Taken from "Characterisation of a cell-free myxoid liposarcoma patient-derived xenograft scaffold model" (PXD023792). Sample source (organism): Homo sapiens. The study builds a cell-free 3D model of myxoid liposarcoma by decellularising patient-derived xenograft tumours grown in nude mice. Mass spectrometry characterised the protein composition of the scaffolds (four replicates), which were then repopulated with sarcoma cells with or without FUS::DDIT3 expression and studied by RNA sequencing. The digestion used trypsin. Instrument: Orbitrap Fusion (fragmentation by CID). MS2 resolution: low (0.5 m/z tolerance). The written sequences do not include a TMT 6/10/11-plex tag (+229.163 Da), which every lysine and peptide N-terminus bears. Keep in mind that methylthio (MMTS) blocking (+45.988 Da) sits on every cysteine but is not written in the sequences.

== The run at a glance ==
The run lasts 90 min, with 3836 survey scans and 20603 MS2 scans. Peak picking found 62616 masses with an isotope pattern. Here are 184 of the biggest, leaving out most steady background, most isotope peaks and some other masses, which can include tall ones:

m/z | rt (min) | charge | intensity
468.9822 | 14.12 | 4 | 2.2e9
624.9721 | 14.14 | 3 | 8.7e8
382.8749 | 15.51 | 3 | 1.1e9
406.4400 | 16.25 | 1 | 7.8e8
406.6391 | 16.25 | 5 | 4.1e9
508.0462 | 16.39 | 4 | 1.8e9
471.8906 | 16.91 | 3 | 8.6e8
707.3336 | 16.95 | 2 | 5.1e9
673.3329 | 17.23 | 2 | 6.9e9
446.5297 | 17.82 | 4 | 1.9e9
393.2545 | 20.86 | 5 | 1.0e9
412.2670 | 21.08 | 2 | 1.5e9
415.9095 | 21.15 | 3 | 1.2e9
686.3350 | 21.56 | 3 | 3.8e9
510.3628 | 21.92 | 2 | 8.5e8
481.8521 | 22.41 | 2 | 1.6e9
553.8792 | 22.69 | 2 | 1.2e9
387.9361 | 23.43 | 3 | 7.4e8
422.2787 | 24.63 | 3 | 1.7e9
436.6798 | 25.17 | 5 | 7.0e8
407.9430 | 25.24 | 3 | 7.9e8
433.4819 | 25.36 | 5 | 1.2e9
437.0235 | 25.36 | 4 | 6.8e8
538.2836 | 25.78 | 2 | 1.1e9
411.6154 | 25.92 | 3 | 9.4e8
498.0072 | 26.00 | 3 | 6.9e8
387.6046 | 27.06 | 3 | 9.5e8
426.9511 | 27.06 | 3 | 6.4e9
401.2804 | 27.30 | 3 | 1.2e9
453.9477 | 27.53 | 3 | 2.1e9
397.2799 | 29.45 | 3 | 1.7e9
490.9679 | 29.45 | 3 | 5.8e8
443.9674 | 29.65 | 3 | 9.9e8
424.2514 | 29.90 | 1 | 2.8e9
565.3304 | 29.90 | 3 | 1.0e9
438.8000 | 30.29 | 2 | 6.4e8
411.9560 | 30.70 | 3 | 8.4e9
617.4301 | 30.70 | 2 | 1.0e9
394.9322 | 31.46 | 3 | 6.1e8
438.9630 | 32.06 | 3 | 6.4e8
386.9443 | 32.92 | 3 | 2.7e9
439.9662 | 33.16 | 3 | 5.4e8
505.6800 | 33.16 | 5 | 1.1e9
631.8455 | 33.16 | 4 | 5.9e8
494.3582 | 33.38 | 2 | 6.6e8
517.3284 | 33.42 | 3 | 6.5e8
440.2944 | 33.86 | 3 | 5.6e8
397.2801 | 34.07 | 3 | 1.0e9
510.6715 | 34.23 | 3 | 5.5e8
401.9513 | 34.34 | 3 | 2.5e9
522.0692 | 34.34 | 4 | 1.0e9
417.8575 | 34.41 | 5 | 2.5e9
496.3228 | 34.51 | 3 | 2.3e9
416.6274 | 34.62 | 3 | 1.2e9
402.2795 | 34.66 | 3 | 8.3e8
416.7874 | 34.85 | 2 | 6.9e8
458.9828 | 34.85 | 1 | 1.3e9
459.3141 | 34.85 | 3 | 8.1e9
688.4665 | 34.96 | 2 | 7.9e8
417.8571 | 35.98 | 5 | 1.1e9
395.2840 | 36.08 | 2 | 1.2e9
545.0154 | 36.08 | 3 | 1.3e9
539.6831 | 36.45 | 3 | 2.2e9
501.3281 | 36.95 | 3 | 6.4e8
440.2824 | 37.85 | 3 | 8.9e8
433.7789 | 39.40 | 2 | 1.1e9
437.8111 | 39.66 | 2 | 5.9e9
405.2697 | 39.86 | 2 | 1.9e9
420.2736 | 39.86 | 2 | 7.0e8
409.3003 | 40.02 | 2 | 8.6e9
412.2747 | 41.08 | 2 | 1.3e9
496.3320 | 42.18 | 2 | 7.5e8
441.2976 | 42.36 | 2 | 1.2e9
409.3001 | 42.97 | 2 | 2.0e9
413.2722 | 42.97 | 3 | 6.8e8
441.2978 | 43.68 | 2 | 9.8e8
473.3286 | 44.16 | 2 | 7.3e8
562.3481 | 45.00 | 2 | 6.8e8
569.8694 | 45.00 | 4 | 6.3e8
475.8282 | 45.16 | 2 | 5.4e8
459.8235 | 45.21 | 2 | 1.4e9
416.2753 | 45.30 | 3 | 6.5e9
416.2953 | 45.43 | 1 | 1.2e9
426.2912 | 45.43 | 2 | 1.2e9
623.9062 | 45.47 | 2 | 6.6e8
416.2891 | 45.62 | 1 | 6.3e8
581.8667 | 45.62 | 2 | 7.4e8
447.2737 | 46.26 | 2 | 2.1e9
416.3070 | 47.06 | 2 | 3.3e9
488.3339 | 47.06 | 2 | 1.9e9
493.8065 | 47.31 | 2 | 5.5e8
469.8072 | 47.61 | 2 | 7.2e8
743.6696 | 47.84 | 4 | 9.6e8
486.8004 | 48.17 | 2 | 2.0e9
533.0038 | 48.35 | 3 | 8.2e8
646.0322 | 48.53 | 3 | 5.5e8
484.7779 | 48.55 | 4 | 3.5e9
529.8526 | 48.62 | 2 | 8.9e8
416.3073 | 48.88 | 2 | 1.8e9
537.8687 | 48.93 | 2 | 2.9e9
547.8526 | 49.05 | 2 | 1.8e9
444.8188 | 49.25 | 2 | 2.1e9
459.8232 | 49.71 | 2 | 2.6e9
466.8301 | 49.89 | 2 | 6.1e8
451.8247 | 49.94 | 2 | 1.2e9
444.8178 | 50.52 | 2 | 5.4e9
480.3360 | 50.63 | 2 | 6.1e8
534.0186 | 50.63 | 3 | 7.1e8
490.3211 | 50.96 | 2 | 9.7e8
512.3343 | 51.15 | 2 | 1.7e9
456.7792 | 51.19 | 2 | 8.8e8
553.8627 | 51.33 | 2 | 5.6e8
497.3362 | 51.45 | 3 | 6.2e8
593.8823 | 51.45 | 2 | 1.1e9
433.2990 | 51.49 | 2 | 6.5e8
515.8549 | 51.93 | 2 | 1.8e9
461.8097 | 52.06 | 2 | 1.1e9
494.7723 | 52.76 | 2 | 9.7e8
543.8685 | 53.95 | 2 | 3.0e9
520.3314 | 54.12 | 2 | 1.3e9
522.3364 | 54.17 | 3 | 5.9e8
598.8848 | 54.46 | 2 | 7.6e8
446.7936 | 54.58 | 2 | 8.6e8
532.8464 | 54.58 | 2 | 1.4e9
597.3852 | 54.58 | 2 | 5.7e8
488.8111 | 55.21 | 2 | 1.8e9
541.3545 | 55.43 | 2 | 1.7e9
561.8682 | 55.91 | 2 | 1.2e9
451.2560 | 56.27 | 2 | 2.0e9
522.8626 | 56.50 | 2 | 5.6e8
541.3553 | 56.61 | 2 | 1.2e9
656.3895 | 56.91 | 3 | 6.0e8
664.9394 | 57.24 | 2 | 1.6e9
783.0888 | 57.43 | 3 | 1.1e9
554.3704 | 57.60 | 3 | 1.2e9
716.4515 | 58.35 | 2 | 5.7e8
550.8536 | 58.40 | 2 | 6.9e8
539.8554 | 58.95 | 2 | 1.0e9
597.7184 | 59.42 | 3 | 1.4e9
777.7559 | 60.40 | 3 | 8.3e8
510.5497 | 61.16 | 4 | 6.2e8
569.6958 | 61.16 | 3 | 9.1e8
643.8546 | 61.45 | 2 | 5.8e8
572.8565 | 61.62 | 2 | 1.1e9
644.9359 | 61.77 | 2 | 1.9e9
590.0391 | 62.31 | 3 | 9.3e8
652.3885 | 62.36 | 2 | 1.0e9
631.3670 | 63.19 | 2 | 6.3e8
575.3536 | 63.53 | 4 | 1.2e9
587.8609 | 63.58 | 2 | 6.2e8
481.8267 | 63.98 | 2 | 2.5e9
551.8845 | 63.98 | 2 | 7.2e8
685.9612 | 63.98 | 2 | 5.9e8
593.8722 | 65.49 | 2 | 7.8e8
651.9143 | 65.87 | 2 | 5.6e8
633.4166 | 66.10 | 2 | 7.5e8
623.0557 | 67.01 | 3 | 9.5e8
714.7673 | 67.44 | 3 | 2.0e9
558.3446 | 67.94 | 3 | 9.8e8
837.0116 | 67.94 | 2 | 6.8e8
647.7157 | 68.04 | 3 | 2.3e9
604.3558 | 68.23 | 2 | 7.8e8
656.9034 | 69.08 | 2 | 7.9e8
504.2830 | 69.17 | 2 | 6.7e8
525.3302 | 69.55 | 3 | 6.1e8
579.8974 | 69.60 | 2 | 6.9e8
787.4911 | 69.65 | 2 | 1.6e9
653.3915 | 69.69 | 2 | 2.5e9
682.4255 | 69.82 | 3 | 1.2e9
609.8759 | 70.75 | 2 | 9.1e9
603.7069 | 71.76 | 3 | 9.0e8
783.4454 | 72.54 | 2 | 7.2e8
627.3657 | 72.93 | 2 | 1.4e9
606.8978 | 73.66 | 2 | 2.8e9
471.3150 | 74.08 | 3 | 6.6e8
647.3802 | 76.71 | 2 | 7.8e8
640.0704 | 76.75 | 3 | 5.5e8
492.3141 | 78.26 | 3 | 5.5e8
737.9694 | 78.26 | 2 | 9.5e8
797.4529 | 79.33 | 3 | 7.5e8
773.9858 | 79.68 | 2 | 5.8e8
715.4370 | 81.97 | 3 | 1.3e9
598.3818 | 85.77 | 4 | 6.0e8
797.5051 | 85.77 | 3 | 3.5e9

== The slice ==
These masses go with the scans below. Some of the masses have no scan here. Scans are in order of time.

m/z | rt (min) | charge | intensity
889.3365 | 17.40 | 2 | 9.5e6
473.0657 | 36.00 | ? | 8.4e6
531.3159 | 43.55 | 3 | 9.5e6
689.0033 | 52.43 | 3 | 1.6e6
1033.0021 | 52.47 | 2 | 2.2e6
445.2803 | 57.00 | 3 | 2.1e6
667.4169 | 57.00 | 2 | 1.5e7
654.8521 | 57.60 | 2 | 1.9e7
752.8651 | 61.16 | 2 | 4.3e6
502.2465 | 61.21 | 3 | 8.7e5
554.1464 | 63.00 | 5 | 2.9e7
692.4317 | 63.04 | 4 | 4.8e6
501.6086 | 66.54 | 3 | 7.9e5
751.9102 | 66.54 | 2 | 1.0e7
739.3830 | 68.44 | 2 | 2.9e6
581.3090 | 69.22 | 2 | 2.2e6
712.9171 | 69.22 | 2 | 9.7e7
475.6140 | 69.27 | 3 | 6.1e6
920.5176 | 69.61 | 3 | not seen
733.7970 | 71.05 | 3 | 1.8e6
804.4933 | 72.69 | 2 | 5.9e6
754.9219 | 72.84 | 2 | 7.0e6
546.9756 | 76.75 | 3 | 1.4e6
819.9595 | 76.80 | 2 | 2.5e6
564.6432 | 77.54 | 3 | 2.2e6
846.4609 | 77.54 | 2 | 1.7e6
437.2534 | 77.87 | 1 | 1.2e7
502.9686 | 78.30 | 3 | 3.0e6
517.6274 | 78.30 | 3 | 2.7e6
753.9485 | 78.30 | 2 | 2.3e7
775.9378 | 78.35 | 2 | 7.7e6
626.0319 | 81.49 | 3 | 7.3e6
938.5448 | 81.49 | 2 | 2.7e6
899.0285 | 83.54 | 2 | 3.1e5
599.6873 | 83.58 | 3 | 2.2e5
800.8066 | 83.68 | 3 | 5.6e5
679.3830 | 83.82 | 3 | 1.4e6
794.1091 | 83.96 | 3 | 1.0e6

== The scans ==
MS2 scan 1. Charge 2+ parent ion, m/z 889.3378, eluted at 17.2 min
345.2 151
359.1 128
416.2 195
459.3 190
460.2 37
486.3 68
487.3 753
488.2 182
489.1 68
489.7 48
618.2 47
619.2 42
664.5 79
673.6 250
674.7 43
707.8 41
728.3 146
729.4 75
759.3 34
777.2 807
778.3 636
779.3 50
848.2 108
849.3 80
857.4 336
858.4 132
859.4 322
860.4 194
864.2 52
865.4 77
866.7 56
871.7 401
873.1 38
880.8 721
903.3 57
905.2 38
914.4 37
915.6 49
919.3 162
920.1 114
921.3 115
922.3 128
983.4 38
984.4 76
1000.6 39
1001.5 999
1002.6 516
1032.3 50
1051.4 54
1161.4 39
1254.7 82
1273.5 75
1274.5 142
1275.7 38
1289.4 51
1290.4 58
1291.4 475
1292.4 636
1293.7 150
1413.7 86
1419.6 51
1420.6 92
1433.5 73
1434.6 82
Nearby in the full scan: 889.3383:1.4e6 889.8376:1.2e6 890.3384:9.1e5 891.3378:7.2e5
Best hit: not identified

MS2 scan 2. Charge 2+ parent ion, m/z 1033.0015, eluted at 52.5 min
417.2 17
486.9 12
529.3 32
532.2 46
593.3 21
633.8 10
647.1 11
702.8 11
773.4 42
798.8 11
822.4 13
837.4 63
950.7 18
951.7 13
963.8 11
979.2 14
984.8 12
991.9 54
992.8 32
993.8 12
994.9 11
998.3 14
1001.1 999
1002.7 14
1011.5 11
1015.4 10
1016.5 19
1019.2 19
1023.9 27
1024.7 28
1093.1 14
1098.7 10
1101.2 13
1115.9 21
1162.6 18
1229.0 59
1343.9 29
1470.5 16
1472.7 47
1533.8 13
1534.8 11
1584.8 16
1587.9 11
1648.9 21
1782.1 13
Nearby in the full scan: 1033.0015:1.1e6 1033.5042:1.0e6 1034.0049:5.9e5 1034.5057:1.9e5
Best hit: TM(ox)DEDIVIQQDDEIR
Confidence in the match: 0.99
Annotated peaks: y(4) (532.2); b(3) (593.3); b(5) (837.4); precursor-H2O^2+ (1023.9); y(11) (1343.9); y(12) (1472.7); b(12) (1648.9)

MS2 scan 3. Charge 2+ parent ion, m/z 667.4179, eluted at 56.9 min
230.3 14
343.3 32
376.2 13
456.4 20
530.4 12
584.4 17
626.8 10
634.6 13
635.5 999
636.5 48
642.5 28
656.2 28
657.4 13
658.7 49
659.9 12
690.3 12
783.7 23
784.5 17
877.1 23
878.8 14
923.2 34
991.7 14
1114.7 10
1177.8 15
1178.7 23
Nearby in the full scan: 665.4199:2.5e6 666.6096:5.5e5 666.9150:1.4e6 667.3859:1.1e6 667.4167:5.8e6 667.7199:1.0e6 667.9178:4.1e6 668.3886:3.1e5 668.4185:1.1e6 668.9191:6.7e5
Best hit: LIQNIM(ox)K
Confidence in the match: 0.90
Annotated peaks: b(1) (343.3); b(2) (456.4); b(3) (584.4); y(3) (636.5); precursor-H2O^2+ (658.7); a(5) (783.7)

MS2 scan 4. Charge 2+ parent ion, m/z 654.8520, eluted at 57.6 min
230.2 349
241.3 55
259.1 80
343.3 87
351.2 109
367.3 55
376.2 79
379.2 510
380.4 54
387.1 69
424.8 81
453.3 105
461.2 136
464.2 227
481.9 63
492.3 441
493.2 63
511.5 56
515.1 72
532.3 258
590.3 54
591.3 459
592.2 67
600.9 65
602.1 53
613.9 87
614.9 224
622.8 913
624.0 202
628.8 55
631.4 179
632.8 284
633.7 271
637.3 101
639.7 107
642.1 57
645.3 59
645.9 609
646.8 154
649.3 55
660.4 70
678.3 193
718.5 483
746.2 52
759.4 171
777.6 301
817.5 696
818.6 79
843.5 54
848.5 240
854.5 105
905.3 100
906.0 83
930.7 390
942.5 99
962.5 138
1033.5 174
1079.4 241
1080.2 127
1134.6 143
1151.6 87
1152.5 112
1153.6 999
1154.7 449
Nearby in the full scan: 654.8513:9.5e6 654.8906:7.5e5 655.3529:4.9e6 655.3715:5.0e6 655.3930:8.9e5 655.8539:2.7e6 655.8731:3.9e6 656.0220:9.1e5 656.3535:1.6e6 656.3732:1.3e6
Best hit: CIVSVAGGATR
Confidence in the match: 0.99
Annotated peaks: y(2)-NH3 (259.1); a(1) (351.2); b(1) (379.2); b(1) iso1 (380.4); y(5) (461.2); a(2) (464.2); b(2) (492.3); b(2) iso1 (493.2); y(6) (532.3); b(3) (591.3); b(3) iso1 (592.2); y(7) (631.4); precursor-H2O^2+ (645.9); b(4)-H2O (660.4); b(4) (678.3); y(8) (718.5); b(5)-H2O (759.4); y(9) (817.5); y(9) iso1 (818.6); b(6) (848.5); y(10) (930.7); b(8) (962.5); b(9) (1033.5); b(10) (1134.6)

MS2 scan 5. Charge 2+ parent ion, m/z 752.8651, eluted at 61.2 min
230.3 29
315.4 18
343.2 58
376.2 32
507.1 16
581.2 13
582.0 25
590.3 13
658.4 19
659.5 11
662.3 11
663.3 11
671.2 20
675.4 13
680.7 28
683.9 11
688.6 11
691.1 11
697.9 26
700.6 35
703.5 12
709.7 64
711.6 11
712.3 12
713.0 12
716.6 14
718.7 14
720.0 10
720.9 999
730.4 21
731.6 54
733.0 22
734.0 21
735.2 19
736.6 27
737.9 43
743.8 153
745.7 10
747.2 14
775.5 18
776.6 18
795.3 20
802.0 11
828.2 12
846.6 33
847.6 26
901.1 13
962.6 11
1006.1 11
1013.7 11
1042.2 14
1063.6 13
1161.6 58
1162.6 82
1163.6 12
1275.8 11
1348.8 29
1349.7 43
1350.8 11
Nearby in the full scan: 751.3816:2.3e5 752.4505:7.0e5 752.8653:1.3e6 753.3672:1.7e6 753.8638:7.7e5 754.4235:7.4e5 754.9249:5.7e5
Best hit: CQGVVCAM(ox)K
Confidence in the match: 0.90
Annotated peaks: y(1) (376.2); precursor-H2O^2+ (743.8)

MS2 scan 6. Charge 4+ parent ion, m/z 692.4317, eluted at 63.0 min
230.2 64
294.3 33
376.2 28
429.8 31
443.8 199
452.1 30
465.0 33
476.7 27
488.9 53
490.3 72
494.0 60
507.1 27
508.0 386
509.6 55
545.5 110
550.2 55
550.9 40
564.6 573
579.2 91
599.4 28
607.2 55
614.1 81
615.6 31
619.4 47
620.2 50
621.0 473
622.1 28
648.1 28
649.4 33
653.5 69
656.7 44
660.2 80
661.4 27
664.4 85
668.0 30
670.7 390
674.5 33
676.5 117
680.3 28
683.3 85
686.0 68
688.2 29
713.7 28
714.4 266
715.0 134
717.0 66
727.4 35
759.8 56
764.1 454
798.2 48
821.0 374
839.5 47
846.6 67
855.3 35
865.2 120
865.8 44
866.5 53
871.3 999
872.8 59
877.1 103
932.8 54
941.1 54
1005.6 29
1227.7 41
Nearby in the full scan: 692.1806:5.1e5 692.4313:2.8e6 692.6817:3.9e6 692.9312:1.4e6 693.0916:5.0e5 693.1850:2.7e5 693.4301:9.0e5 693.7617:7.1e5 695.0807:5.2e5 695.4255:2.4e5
Best hit: KGLEQLLVGGSHLKENK
Confidence in the match: 0.99
Annotated peaks: y(1) (376.2); b(4)^2+ (443.8); y(2) (490.3); b(5)^2+ (508.0); y(5)^2+ (545.5); b(6)^2+ (564.6); y(12)-H2O^3+ (579.2); y(6)^2+ (614.1); y(3) (619.4); b(7)^2+ (621.0); b(8)^2+ (670.7); y(8)^2+ (686.0); y(9)^2+ (714.4); y(10)^2+ (764.1); b(12)^2+ (839.5); y(12)^2+ (877.1); y(13)^2+ (941.1); y(14)^2+ (1005.6)

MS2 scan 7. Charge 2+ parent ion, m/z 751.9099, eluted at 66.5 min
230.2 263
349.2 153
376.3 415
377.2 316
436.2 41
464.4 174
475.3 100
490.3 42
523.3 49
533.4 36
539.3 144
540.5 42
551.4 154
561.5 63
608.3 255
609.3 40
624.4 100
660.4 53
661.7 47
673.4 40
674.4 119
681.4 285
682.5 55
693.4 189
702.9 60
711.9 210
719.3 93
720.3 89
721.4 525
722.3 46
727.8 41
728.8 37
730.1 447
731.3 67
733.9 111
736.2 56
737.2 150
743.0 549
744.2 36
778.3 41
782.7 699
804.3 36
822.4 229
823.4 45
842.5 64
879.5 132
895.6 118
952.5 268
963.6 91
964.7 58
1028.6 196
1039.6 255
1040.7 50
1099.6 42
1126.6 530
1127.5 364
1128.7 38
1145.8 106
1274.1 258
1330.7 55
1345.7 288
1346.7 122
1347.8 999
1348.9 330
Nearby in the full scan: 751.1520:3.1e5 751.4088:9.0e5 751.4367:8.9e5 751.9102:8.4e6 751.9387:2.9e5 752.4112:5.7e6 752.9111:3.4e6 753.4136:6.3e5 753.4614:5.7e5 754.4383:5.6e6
Best hit: FSSGITGCVK
Confidence in the match: 0.99
Annotated peaks: a(1) (349.2); y(1) (376.3); a(2) (436.2); b(2) (464.4); y(2) (475.3); a(3) (523.3); b(3)-H2O (533.4); b(3) (551.4); b(4) (608.3); b(4) iso1 (609.3); y(3) (624.4); y(4) (681.4); y(4) iso1 (682.5); a(5) (693.4); b(5) (721.4); b(5) iso1 (722.3); precursor-H2O^2+ (743.0); y(5) (782.7); b(6) (822.4); b(6) iso1 (823.4); b(7) (879.5); y(6) (895.6); y(7) (952.5); b(8) (1028.6); y(8) (1039.6); y(8) iso1 (1040.7); a(9) (1099.6); y(9) (1126.6)

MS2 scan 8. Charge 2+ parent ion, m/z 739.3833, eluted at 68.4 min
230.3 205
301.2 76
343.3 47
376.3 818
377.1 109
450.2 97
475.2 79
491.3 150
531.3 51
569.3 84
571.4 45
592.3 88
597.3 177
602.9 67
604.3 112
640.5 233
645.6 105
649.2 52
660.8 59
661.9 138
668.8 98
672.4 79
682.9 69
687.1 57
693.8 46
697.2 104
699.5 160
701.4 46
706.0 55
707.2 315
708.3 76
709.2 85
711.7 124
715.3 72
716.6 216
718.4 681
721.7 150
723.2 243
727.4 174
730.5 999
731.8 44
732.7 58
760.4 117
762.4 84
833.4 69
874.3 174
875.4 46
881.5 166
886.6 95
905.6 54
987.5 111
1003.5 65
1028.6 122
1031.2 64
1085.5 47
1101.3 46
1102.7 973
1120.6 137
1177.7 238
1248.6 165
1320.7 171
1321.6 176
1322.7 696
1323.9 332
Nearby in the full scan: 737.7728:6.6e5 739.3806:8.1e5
Best hit: ACFYNLDK
Confidence in the match: 0.99
Annotated peaks: b(1) (301.2); y(1) (376.3); y(1) iso1 (377.1); b(2) (450.2); y(2) (491.3); a(3) (569.3); b(3) (597.3); y(3) (604.3); y(4)-NH3 (701.4); y(4) (718.4); precursor-H2O^2+ (730.5); b(4) (760.4); b(5) (874.3); b(5) iso1 (875.4); y(5) (881.5); b(6) (987.5); y(6) (1028.6); b(7)-NH3 (1085.5); b(7) (1102.7); y(7) (1177.7)

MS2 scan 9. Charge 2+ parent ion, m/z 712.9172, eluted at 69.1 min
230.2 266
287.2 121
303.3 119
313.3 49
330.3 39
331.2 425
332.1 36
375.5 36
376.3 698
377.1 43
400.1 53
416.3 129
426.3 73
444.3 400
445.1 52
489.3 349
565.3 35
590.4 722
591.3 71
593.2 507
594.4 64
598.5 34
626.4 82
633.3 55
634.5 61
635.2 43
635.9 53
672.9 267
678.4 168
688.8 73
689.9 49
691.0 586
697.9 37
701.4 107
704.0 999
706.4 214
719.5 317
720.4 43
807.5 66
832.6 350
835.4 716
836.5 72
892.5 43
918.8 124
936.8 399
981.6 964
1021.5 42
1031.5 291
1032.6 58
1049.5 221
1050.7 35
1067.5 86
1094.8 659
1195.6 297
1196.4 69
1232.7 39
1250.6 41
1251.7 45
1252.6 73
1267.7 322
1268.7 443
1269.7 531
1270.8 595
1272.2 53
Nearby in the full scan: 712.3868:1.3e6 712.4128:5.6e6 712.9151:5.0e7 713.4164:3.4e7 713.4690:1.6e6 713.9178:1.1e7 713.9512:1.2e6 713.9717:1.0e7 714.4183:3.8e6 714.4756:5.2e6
Best hit: TICIETIK
Confidence in the match: 0.99
Annotated peaks: a(1) (303.3); b(1) (331.2); y(1) (376.3); y(1) iso1 (377.1); a(2) (416.3); b(2)-H2O (426.3); b(2) (444.3); b(2) iso1 (445.1); y(2) (489.3); a(3) (565.3); y(3) (590.4); y(3) iso1 (591.3); b(3) (593.2); b(3) iso1 (594.4); a(4) (678.4); y(4)-H2O (701.4); precursor-H2O^2+ (704.0); b(4) (706.4); y(4) (719.5); y(4) iso1 (720.4); a(5) (807.5); y(5) (832.6); b(5) (835.4); b(5) iso1 (836.5); y(6) (981.6); a(7) (1021.5); b(7)-H2O (1031.5); b(7) (1049.5); b(7) iso1 (1050.7); y(7) (1094.8)

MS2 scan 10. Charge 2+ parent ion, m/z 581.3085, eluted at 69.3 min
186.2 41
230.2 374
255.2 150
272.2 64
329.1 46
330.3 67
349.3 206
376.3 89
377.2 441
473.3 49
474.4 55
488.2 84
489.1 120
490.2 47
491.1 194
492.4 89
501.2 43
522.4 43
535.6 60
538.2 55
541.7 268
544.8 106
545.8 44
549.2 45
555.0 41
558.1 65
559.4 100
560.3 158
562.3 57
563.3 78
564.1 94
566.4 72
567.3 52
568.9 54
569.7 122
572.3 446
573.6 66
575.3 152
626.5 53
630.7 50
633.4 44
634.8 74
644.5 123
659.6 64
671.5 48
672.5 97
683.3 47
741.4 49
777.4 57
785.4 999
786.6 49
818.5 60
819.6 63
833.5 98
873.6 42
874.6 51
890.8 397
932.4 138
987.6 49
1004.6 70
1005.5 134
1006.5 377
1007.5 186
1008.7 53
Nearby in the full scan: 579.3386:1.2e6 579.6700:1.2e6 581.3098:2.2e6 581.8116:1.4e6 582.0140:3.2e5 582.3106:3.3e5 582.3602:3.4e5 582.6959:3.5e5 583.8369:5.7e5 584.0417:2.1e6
Best hit: FPLGPCPR
Confidence in the match: 0.99
Annotated peaks: y(2)-NH3 (255.2); y(2) (272.2); a(1) (349.3); b(1) (377.2); b(2) (474.4); y(4)-NH3 (501.2); a(3) (559.4); precursor-H2O^2+ (572.3); y(5) (575.3); b(4)-H2O (626.5); b(4) (644.5); b(5) (741.4); y(7) (785.4); b(7) (987.6)

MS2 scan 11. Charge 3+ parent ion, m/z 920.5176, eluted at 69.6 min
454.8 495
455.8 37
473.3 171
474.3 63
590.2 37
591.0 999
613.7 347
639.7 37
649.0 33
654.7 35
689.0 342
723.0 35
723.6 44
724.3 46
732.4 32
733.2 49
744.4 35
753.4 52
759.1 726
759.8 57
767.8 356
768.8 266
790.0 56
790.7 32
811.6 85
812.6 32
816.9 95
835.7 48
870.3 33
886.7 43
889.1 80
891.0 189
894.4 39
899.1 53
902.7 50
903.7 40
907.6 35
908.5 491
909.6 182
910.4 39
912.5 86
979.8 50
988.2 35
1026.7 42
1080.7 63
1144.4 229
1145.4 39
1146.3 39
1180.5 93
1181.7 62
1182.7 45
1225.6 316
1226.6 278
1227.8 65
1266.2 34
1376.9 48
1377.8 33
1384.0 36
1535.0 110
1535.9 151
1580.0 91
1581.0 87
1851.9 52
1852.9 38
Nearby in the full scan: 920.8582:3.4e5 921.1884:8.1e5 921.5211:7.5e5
Best hit: KTYITDPVSAPCAPPLQPK
Confidence in the match: 0.99
Annotated peaks: y(6)^2+ (454.8); y(2) (473.3); y(2) iso1 (474.3); b(6)^2+ (591.0); y(9)^2+ (613.7); y(10)^2+ (649.0); b(8)^2+ (689.0); b(9)-H2O^2+ (723.6); b(9)^2+ (732.4); b(10)-H2O^2+ (759.1); b(10)^2+ (767.8); y(13)^2+ (790.7); y(5) (811.6); y(5) iso1 (812.6); b(11)^2+ (816.9); b(12)^2+ (891.0); y(6) (908.5); y(6) iso1 (909.6); y(7) (979.8); b(17)^2+ (1144.4); b(6) (1180.5); y(9) (1225.6); y(9) iso1 (1226.6); b(8) (1376.9); b(8) iso1 (1377.8); b(10) (1535.0); y(13) (1580.0); y(13) iso1 (1581.0); b(13) (1851.9); b(13) iso1 (1852.9)

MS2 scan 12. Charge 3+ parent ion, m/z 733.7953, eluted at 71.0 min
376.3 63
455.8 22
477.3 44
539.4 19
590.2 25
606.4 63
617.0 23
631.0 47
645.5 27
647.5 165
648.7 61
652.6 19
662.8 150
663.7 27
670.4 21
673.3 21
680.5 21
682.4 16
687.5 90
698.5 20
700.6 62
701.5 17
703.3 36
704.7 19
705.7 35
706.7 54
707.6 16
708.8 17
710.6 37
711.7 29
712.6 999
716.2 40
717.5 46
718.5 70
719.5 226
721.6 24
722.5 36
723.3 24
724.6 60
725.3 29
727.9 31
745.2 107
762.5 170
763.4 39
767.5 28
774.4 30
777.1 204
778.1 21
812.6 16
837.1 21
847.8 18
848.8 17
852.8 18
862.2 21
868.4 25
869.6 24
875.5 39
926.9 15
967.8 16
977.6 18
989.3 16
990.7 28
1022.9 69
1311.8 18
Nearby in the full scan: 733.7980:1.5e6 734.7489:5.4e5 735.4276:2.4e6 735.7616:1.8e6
Best hit: IKPLGPM(ox)LLN(deam)GLTK
Confidence in the match: 0.80
Alternatives: IKPLGP(ox)MLLN(deam)GLTK, probability 0.15
Annotated peaks for the leading candidate: y(1) (376.3); b(4)^2+ (455.8); y(2) (477.3); b(7)^2+ (606.4); y(9)^2+ (617.0); y(10)^2+ (645.5); y(4) (647.5); y(4) iso1 (648.7); b(8)^2+ (662.8); b(2) (700.6); b(2) iso1 (701.5); b(9)^2+ (719.5); y(5) (762.5); y(5) iso1 (763.4); b(10)^2+ (777.1); b(12)^2+ (862.2); y(6) (875.5); b(5) (967.8)

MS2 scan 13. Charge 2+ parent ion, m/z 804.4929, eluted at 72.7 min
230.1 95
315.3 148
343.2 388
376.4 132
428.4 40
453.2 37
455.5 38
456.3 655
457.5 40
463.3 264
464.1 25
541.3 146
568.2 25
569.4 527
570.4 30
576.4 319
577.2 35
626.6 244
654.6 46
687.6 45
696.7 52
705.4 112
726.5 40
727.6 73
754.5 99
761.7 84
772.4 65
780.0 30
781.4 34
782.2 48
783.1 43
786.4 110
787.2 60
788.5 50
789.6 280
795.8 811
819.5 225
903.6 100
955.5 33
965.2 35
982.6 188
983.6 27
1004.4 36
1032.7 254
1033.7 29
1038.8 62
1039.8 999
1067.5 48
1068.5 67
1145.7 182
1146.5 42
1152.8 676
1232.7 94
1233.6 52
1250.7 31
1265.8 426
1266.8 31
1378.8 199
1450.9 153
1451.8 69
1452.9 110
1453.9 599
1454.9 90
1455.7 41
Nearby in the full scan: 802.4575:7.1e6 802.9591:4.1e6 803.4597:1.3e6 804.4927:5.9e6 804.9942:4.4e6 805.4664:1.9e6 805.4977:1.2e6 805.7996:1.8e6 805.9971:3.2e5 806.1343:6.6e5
Best hit: LLLGYNEISK
Confidence in the match: 0.99
Annotated peaks: a(1) (315.3); b(1) (343.2); y(1) (376.4); a(2) (428.4); b(2) (456.3); y(2) (463.3); y(2) iso1 (464.1); a(3) (541.3); b(3) (569.4); b(3) iso1 (570.4); y(3) (576.4); y(3) iso1 (577.2); b(4) (626.6); y(4) (705.4); b(5) (789.6); precursor-H2O^2+ (795.8); y(5) (819.5); b(6) (903.6); y(6) (982.6); y(6) iso1 (983.6); b(7) (1032.7); b(7) iso1 (1033.7); y(7) (1039.8); b(8) (1145.7); b(8) iso1 (1146.5); y(8) (1152.8); b(9) (1232.7); b(9) iso1 (1233.6); y(9) (1265.8); y(9) iso1 (1266.8)

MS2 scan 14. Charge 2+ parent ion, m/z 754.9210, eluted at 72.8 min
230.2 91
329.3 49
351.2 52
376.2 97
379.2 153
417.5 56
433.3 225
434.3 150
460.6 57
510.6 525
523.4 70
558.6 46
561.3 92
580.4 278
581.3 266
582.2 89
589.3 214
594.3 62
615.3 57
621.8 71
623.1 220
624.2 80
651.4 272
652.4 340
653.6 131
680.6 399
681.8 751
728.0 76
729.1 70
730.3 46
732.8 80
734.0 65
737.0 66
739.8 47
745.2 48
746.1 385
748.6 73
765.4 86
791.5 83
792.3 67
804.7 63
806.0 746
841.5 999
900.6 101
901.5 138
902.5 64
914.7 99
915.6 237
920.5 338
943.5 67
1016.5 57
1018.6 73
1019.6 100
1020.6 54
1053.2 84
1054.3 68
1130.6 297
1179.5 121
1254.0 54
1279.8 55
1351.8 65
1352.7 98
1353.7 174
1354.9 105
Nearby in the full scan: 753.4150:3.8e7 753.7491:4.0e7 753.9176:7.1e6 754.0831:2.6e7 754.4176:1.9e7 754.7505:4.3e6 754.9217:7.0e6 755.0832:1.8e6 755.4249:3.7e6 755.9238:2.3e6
Best hit: CPLPGTAAFK
Confidence in the match: 0.95
Annotated peaks: a(1) (351.2); y(1) (376.2); b(1) (379.2); y(2) (523.4); a(3) (561.3); b(3) (589.3); y(3) (594.3); precursor-H2O^2+ (746.1); b(7) (915.6); y(7) (920.5); y(8)-NH3 (1016.5); y(9) (1130.6)

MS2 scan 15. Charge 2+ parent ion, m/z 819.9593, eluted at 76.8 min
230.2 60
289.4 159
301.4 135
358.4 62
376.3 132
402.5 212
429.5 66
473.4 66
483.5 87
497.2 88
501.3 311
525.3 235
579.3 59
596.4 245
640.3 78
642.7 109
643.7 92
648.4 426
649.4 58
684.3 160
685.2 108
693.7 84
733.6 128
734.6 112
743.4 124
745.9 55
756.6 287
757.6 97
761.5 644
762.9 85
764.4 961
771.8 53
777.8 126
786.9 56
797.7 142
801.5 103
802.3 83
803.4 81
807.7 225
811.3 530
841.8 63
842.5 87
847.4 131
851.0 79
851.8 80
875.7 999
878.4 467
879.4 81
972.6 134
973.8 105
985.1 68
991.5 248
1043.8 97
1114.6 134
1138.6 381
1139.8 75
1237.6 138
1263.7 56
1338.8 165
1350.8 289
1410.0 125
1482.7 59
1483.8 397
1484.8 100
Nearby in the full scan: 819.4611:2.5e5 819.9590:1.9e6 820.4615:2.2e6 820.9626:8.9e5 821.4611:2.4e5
Best hit: ATVFLNPAACK
Confidence in the match: 0.99
Annotated peaks: b(1) (301.4); y(1) (376.3); a(3) (473.4); b(3) (501.3); y(2) (525.3); y(3)-NH3 (579.3); y(3) (596.4); b(4) (648.4); b(5)-H2O (743.4); b(5) (761.5); y(5) (764.4); precursor-H2O^2+ (811.3); b(6) (875.7); y(6) (878.4); y(6) iso1 (879.4); b(7) (972.6); y(7) (991.5); b(9) (1114.6); y(8) (1138.6); y(9) (1237.6); b(10) (1263.7); y(10) (1338.8)

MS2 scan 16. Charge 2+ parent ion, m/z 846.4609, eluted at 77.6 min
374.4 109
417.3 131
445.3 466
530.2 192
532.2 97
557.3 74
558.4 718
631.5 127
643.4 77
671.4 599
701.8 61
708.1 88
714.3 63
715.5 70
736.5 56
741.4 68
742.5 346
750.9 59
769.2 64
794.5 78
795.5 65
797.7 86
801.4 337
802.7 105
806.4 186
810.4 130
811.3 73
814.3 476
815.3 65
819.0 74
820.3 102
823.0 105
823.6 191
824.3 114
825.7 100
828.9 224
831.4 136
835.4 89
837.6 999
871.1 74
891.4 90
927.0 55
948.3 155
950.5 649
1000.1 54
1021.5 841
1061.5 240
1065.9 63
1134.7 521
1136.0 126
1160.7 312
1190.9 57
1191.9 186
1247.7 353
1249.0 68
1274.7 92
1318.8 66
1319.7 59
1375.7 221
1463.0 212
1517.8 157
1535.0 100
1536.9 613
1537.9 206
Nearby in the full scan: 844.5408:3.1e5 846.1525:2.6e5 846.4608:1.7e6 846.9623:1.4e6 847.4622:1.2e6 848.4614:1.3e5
Best hit: SGALLACGIVNSGVR
Confidence in the match: 0.99
Annotated peaks: b(2) (374.4); a(3) (417.3); b(3) (445.3); y(5) (532.2); b(4) (558.4); y(6) (631.5); a(5) (643.4); b(5) (671.4); b(6) (742.5); y(8) (801.4); precursor-H2O^2+ (837.6); b(7) (891.4); y(9) (950.5); y(10) (1021.5); b(9) (1061.5); y(11) (1134.7); b(10) (1160.7); y(12) (1247.7); b(11) (1274.7); y(13) (1318.8); y(13) iso1 (1319.7); y(14) (1375.7); b(14) (1517.8)

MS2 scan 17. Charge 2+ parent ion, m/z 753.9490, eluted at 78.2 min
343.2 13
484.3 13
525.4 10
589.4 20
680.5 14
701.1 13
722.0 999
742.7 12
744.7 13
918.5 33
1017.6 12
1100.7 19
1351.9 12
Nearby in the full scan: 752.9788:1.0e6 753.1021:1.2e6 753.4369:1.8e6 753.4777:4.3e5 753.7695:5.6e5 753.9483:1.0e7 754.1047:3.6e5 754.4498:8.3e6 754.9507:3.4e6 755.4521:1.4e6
Best hit: LM(ox)VPVTVVFTR
Confidence in the match: 0.90
Annotated peaks: b(3) (589.4); y(6) (722.0); y(8) (918.5)

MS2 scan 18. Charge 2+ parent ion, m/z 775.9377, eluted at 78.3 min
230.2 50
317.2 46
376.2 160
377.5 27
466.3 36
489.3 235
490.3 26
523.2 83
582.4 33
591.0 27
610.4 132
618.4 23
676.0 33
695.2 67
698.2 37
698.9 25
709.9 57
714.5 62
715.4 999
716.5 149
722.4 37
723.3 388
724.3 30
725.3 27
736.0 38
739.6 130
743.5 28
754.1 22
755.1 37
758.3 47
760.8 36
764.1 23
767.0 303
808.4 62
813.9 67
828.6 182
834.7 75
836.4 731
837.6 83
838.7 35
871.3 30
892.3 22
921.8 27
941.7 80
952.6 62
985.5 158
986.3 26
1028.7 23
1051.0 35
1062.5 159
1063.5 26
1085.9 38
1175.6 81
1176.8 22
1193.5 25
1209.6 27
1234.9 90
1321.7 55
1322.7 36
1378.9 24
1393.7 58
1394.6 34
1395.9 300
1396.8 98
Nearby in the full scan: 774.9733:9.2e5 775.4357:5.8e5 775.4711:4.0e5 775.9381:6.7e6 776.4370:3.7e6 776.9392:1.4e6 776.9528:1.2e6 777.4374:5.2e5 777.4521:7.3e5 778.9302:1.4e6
Best hit: SCGSLLPELK
Confidence in the match: 0.99
Annotated peaks: b(1) (317.2); y(1) (376.2); b(2) (466.3); y(2) (489.3); y(2) iso1 (490.3); b(3) (523.2); b(4) (610.4); y(3) (618.4); y(4) (715.4); y(4) iso1 (716.5); b(5) (723.3); b(5) iso1 (724.3); precursor-H2O^2+ (767.0); y(5) (828.6); b(6) (836.4); b(6) iso1 (837.6); y(6) (941.7); y(7) (1028.7); b(8) (1062.5); b(8) iso1 (1063.5); b(9) (1175.6)

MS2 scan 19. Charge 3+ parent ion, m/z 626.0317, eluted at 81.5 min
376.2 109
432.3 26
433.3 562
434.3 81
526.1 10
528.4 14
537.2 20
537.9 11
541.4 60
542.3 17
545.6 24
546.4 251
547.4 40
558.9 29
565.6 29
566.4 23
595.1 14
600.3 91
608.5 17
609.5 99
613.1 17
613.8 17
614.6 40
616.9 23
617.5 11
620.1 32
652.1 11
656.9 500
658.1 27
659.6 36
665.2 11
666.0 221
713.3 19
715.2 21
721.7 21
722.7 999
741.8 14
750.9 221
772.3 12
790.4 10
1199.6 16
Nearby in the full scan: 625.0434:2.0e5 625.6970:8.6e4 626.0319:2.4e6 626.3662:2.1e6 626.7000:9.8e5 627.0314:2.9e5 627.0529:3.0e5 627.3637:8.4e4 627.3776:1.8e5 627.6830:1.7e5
Best hit: LVVPASQCGSLIGK
Confidence in the match: 0.90
Annotated peaks: y(1) (376.2); y(2) (433.3); y(2) iso1 (434.3); b(3) (541.4); b(3) iso1 (542.3); y(3) (546.4); y(3) iso1 (547.4); b(10)-H2O^2+ (600.3); b(10)^2+ (609.5); b(11)-H2O^2+ (656.9); b(11)^2+ (666.0); b(12)^2+ (722.7); b(13)^2+ (750.9)

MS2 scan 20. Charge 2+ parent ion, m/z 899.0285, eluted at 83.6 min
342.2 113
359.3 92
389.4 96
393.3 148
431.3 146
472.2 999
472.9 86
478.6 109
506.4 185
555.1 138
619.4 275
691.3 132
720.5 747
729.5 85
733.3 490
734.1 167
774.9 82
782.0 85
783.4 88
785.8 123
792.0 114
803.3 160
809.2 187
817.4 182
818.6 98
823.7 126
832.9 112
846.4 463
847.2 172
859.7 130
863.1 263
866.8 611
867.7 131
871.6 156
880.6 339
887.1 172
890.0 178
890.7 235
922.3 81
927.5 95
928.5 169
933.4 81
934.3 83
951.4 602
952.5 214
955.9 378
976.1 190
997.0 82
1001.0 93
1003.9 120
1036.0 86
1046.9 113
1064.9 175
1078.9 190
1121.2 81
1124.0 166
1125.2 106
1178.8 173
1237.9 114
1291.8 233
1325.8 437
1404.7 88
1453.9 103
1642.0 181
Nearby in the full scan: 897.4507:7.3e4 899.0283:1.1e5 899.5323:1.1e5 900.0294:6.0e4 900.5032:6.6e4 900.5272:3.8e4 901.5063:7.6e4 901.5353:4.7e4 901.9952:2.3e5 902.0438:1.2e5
Best hit: YLLNIPGPIDIPSR
Confidence in the match: 0.99
Annotated peaks: y(3)-NH3 (342.2); y(3) (359.3); b(1) (393.3); y(4) (472.2); b(2) (506.4); b(3) (619.4); b(4) (733.3); b(4) iso1 (734.1); b(5) (846.4); b(5) iso1 (847.2); precursor-H2O^2+ (890.0); y(9) (951.4); y(9) iso1 (952.5); y(11) (1178.8); y(12) (1291.8); b(10) (1325.8); y(13) (1404.7)

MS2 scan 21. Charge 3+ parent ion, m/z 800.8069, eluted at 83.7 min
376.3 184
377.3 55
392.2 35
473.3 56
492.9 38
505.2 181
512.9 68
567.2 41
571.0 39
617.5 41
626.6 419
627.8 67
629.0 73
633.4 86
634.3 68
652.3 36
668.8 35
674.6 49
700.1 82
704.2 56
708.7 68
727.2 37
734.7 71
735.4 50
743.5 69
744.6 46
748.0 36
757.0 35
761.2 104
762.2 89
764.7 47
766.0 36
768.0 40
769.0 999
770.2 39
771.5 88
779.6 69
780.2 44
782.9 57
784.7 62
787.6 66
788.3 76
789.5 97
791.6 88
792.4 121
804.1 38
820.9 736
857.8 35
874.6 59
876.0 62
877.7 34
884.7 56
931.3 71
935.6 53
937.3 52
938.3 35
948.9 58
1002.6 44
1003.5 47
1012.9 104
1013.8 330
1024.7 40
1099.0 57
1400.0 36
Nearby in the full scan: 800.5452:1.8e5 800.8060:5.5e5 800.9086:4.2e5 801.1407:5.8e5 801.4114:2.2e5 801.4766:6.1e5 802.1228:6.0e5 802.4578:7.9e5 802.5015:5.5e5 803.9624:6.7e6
Best hit: AQQLLQLQVFQLQQEK
Confidence in the match: 0.90
Annotated peaks: y(1) (376.3); y(1) iso1 (377.3); y(2) (505.2); b(9)^2+ (626.6); y(3) (633.4); b(4)-H2O (652.3); b(10)^2+ (700.1); y(4) (761.2); b(12)^2+ (820.9); y(5) (874.6); y(6) (1002.6); b(15)^2+ (1012.9); b(7) (1024.7)

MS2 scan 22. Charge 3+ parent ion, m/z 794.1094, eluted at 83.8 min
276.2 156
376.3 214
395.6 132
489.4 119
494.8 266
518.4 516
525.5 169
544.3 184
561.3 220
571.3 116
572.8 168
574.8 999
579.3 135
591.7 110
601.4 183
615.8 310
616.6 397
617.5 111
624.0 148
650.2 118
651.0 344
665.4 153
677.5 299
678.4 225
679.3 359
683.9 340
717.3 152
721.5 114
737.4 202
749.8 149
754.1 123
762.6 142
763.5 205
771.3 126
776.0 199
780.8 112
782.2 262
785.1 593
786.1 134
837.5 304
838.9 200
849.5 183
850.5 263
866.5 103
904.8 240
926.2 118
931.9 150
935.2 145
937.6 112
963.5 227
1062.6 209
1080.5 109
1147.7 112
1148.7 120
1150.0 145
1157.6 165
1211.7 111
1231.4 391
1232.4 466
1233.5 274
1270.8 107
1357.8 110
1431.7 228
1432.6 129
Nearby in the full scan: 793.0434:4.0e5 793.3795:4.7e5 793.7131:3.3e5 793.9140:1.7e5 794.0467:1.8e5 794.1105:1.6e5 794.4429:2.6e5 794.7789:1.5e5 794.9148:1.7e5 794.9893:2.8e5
Best hit: TFAVAIVGVGGVGSVTAEM(ox)LTR
Confidence in the match: 0.90
Annotated peaks: y(2) (276.2); b(11)^2+ (601.4); b(12)^2+ (651.0); y(5) (665.4); b(13)^2+ (679.3); b(15)-H2O^2+ (763.5); y(7) (837.5); b(17)-H2O^2+ (849.5); y(10)-H2O (1062.6); y(10) (1080.5); b(13) (1357.8)

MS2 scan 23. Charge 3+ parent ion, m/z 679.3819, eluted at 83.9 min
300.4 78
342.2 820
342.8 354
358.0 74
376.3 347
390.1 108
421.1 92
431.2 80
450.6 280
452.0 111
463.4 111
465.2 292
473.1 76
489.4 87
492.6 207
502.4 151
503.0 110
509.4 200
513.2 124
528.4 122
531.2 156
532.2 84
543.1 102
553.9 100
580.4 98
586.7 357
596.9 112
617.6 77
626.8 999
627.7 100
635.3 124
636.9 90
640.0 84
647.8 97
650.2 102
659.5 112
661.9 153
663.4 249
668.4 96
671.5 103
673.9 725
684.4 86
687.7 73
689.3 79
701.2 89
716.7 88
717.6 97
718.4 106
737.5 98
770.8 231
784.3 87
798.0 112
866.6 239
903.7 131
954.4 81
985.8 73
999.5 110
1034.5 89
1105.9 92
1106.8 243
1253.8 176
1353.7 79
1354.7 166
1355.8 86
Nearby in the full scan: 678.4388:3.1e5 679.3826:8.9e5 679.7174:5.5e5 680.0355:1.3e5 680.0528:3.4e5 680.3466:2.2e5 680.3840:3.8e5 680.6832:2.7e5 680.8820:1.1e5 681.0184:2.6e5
Best hit: CALSSPSLAFTPPIK
Confidence in the match: 0.99
Annotated peaks: y(1) (376.3); y(2) (489.4); y(3) (586.7); b(10)^2+ (626.8); b(5) or y(12)^2+ (737.5); b(7)-H2O (903.7); y(7)-NH3 (985.8); b(9) (1105.9); b(11) (1353.7)

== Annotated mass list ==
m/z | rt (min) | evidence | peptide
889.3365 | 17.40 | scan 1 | not assigned
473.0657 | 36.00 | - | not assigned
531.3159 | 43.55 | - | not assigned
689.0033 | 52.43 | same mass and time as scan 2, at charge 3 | TM(ox)DEDIVIQQDDEIR
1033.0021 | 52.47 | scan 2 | TM(ox)DEDIVIQQDDEIR
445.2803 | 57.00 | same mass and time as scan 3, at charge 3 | LIQNIM(ox)K
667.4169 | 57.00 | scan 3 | LIQNIM(ox)K
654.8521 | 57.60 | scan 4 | CIVSVAGGATR
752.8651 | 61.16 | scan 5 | CQGVVCAM(ox)K
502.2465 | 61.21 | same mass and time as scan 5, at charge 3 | CQGVVCAM(ox)K
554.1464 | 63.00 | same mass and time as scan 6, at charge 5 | KGLEQLLVGGSHLKENK
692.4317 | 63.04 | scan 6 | KGLEQLLVGGSHLKENK
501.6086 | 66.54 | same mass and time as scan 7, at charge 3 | FSSGITGCVK
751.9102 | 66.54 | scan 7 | FSSGITGCVK
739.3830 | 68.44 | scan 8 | ACFYNLDK
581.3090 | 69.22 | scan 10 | FPLGPCPR
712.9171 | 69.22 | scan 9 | TICIETIK
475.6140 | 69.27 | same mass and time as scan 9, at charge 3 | TICIETIK
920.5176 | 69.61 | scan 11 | KTYITDPVSAPCAPPLQPK
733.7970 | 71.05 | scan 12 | IKPLGPM(ox)LLN(deam)GLTK (site uncertain)
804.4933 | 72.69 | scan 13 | LLLGYNEISK
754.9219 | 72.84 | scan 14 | CPLPGTAAFK
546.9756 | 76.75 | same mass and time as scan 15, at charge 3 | ATVFLNPAACK
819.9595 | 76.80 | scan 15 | ATVFLNPAACK
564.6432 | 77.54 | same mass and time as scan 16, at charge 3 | SGALLACGIVNSGVR
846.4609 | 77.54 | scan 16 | SGALLACGIVNSGVR
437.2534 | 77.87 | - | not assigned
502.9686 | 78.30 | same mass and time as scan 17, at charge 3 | LM(ox)VPVTVVFTR
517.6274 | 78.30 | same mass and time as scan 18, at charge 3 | SCGSLLPELK
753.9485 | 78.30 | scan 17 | LM(ox)VPVTVVFTR
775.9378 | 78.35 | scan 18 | SCGSLLPELK
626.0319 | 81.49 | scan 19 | LVVPASQCGSLIGK
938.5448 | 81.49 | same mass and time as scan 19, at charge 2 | LVVPASQCGSLIGK
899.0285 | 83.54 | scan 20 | YLLNIPGPIDIPSR
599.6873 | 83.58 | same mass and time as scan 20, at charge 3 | YLLNIPGPIDIPSR
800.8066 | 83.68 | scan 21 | AQQLLQLQVFQLQQEK
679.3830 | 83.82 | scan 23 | CALSSPSLAFTPPIK
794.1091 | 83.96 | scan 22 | TFAVAIVGVGGVGSVTAEM(ox)LTR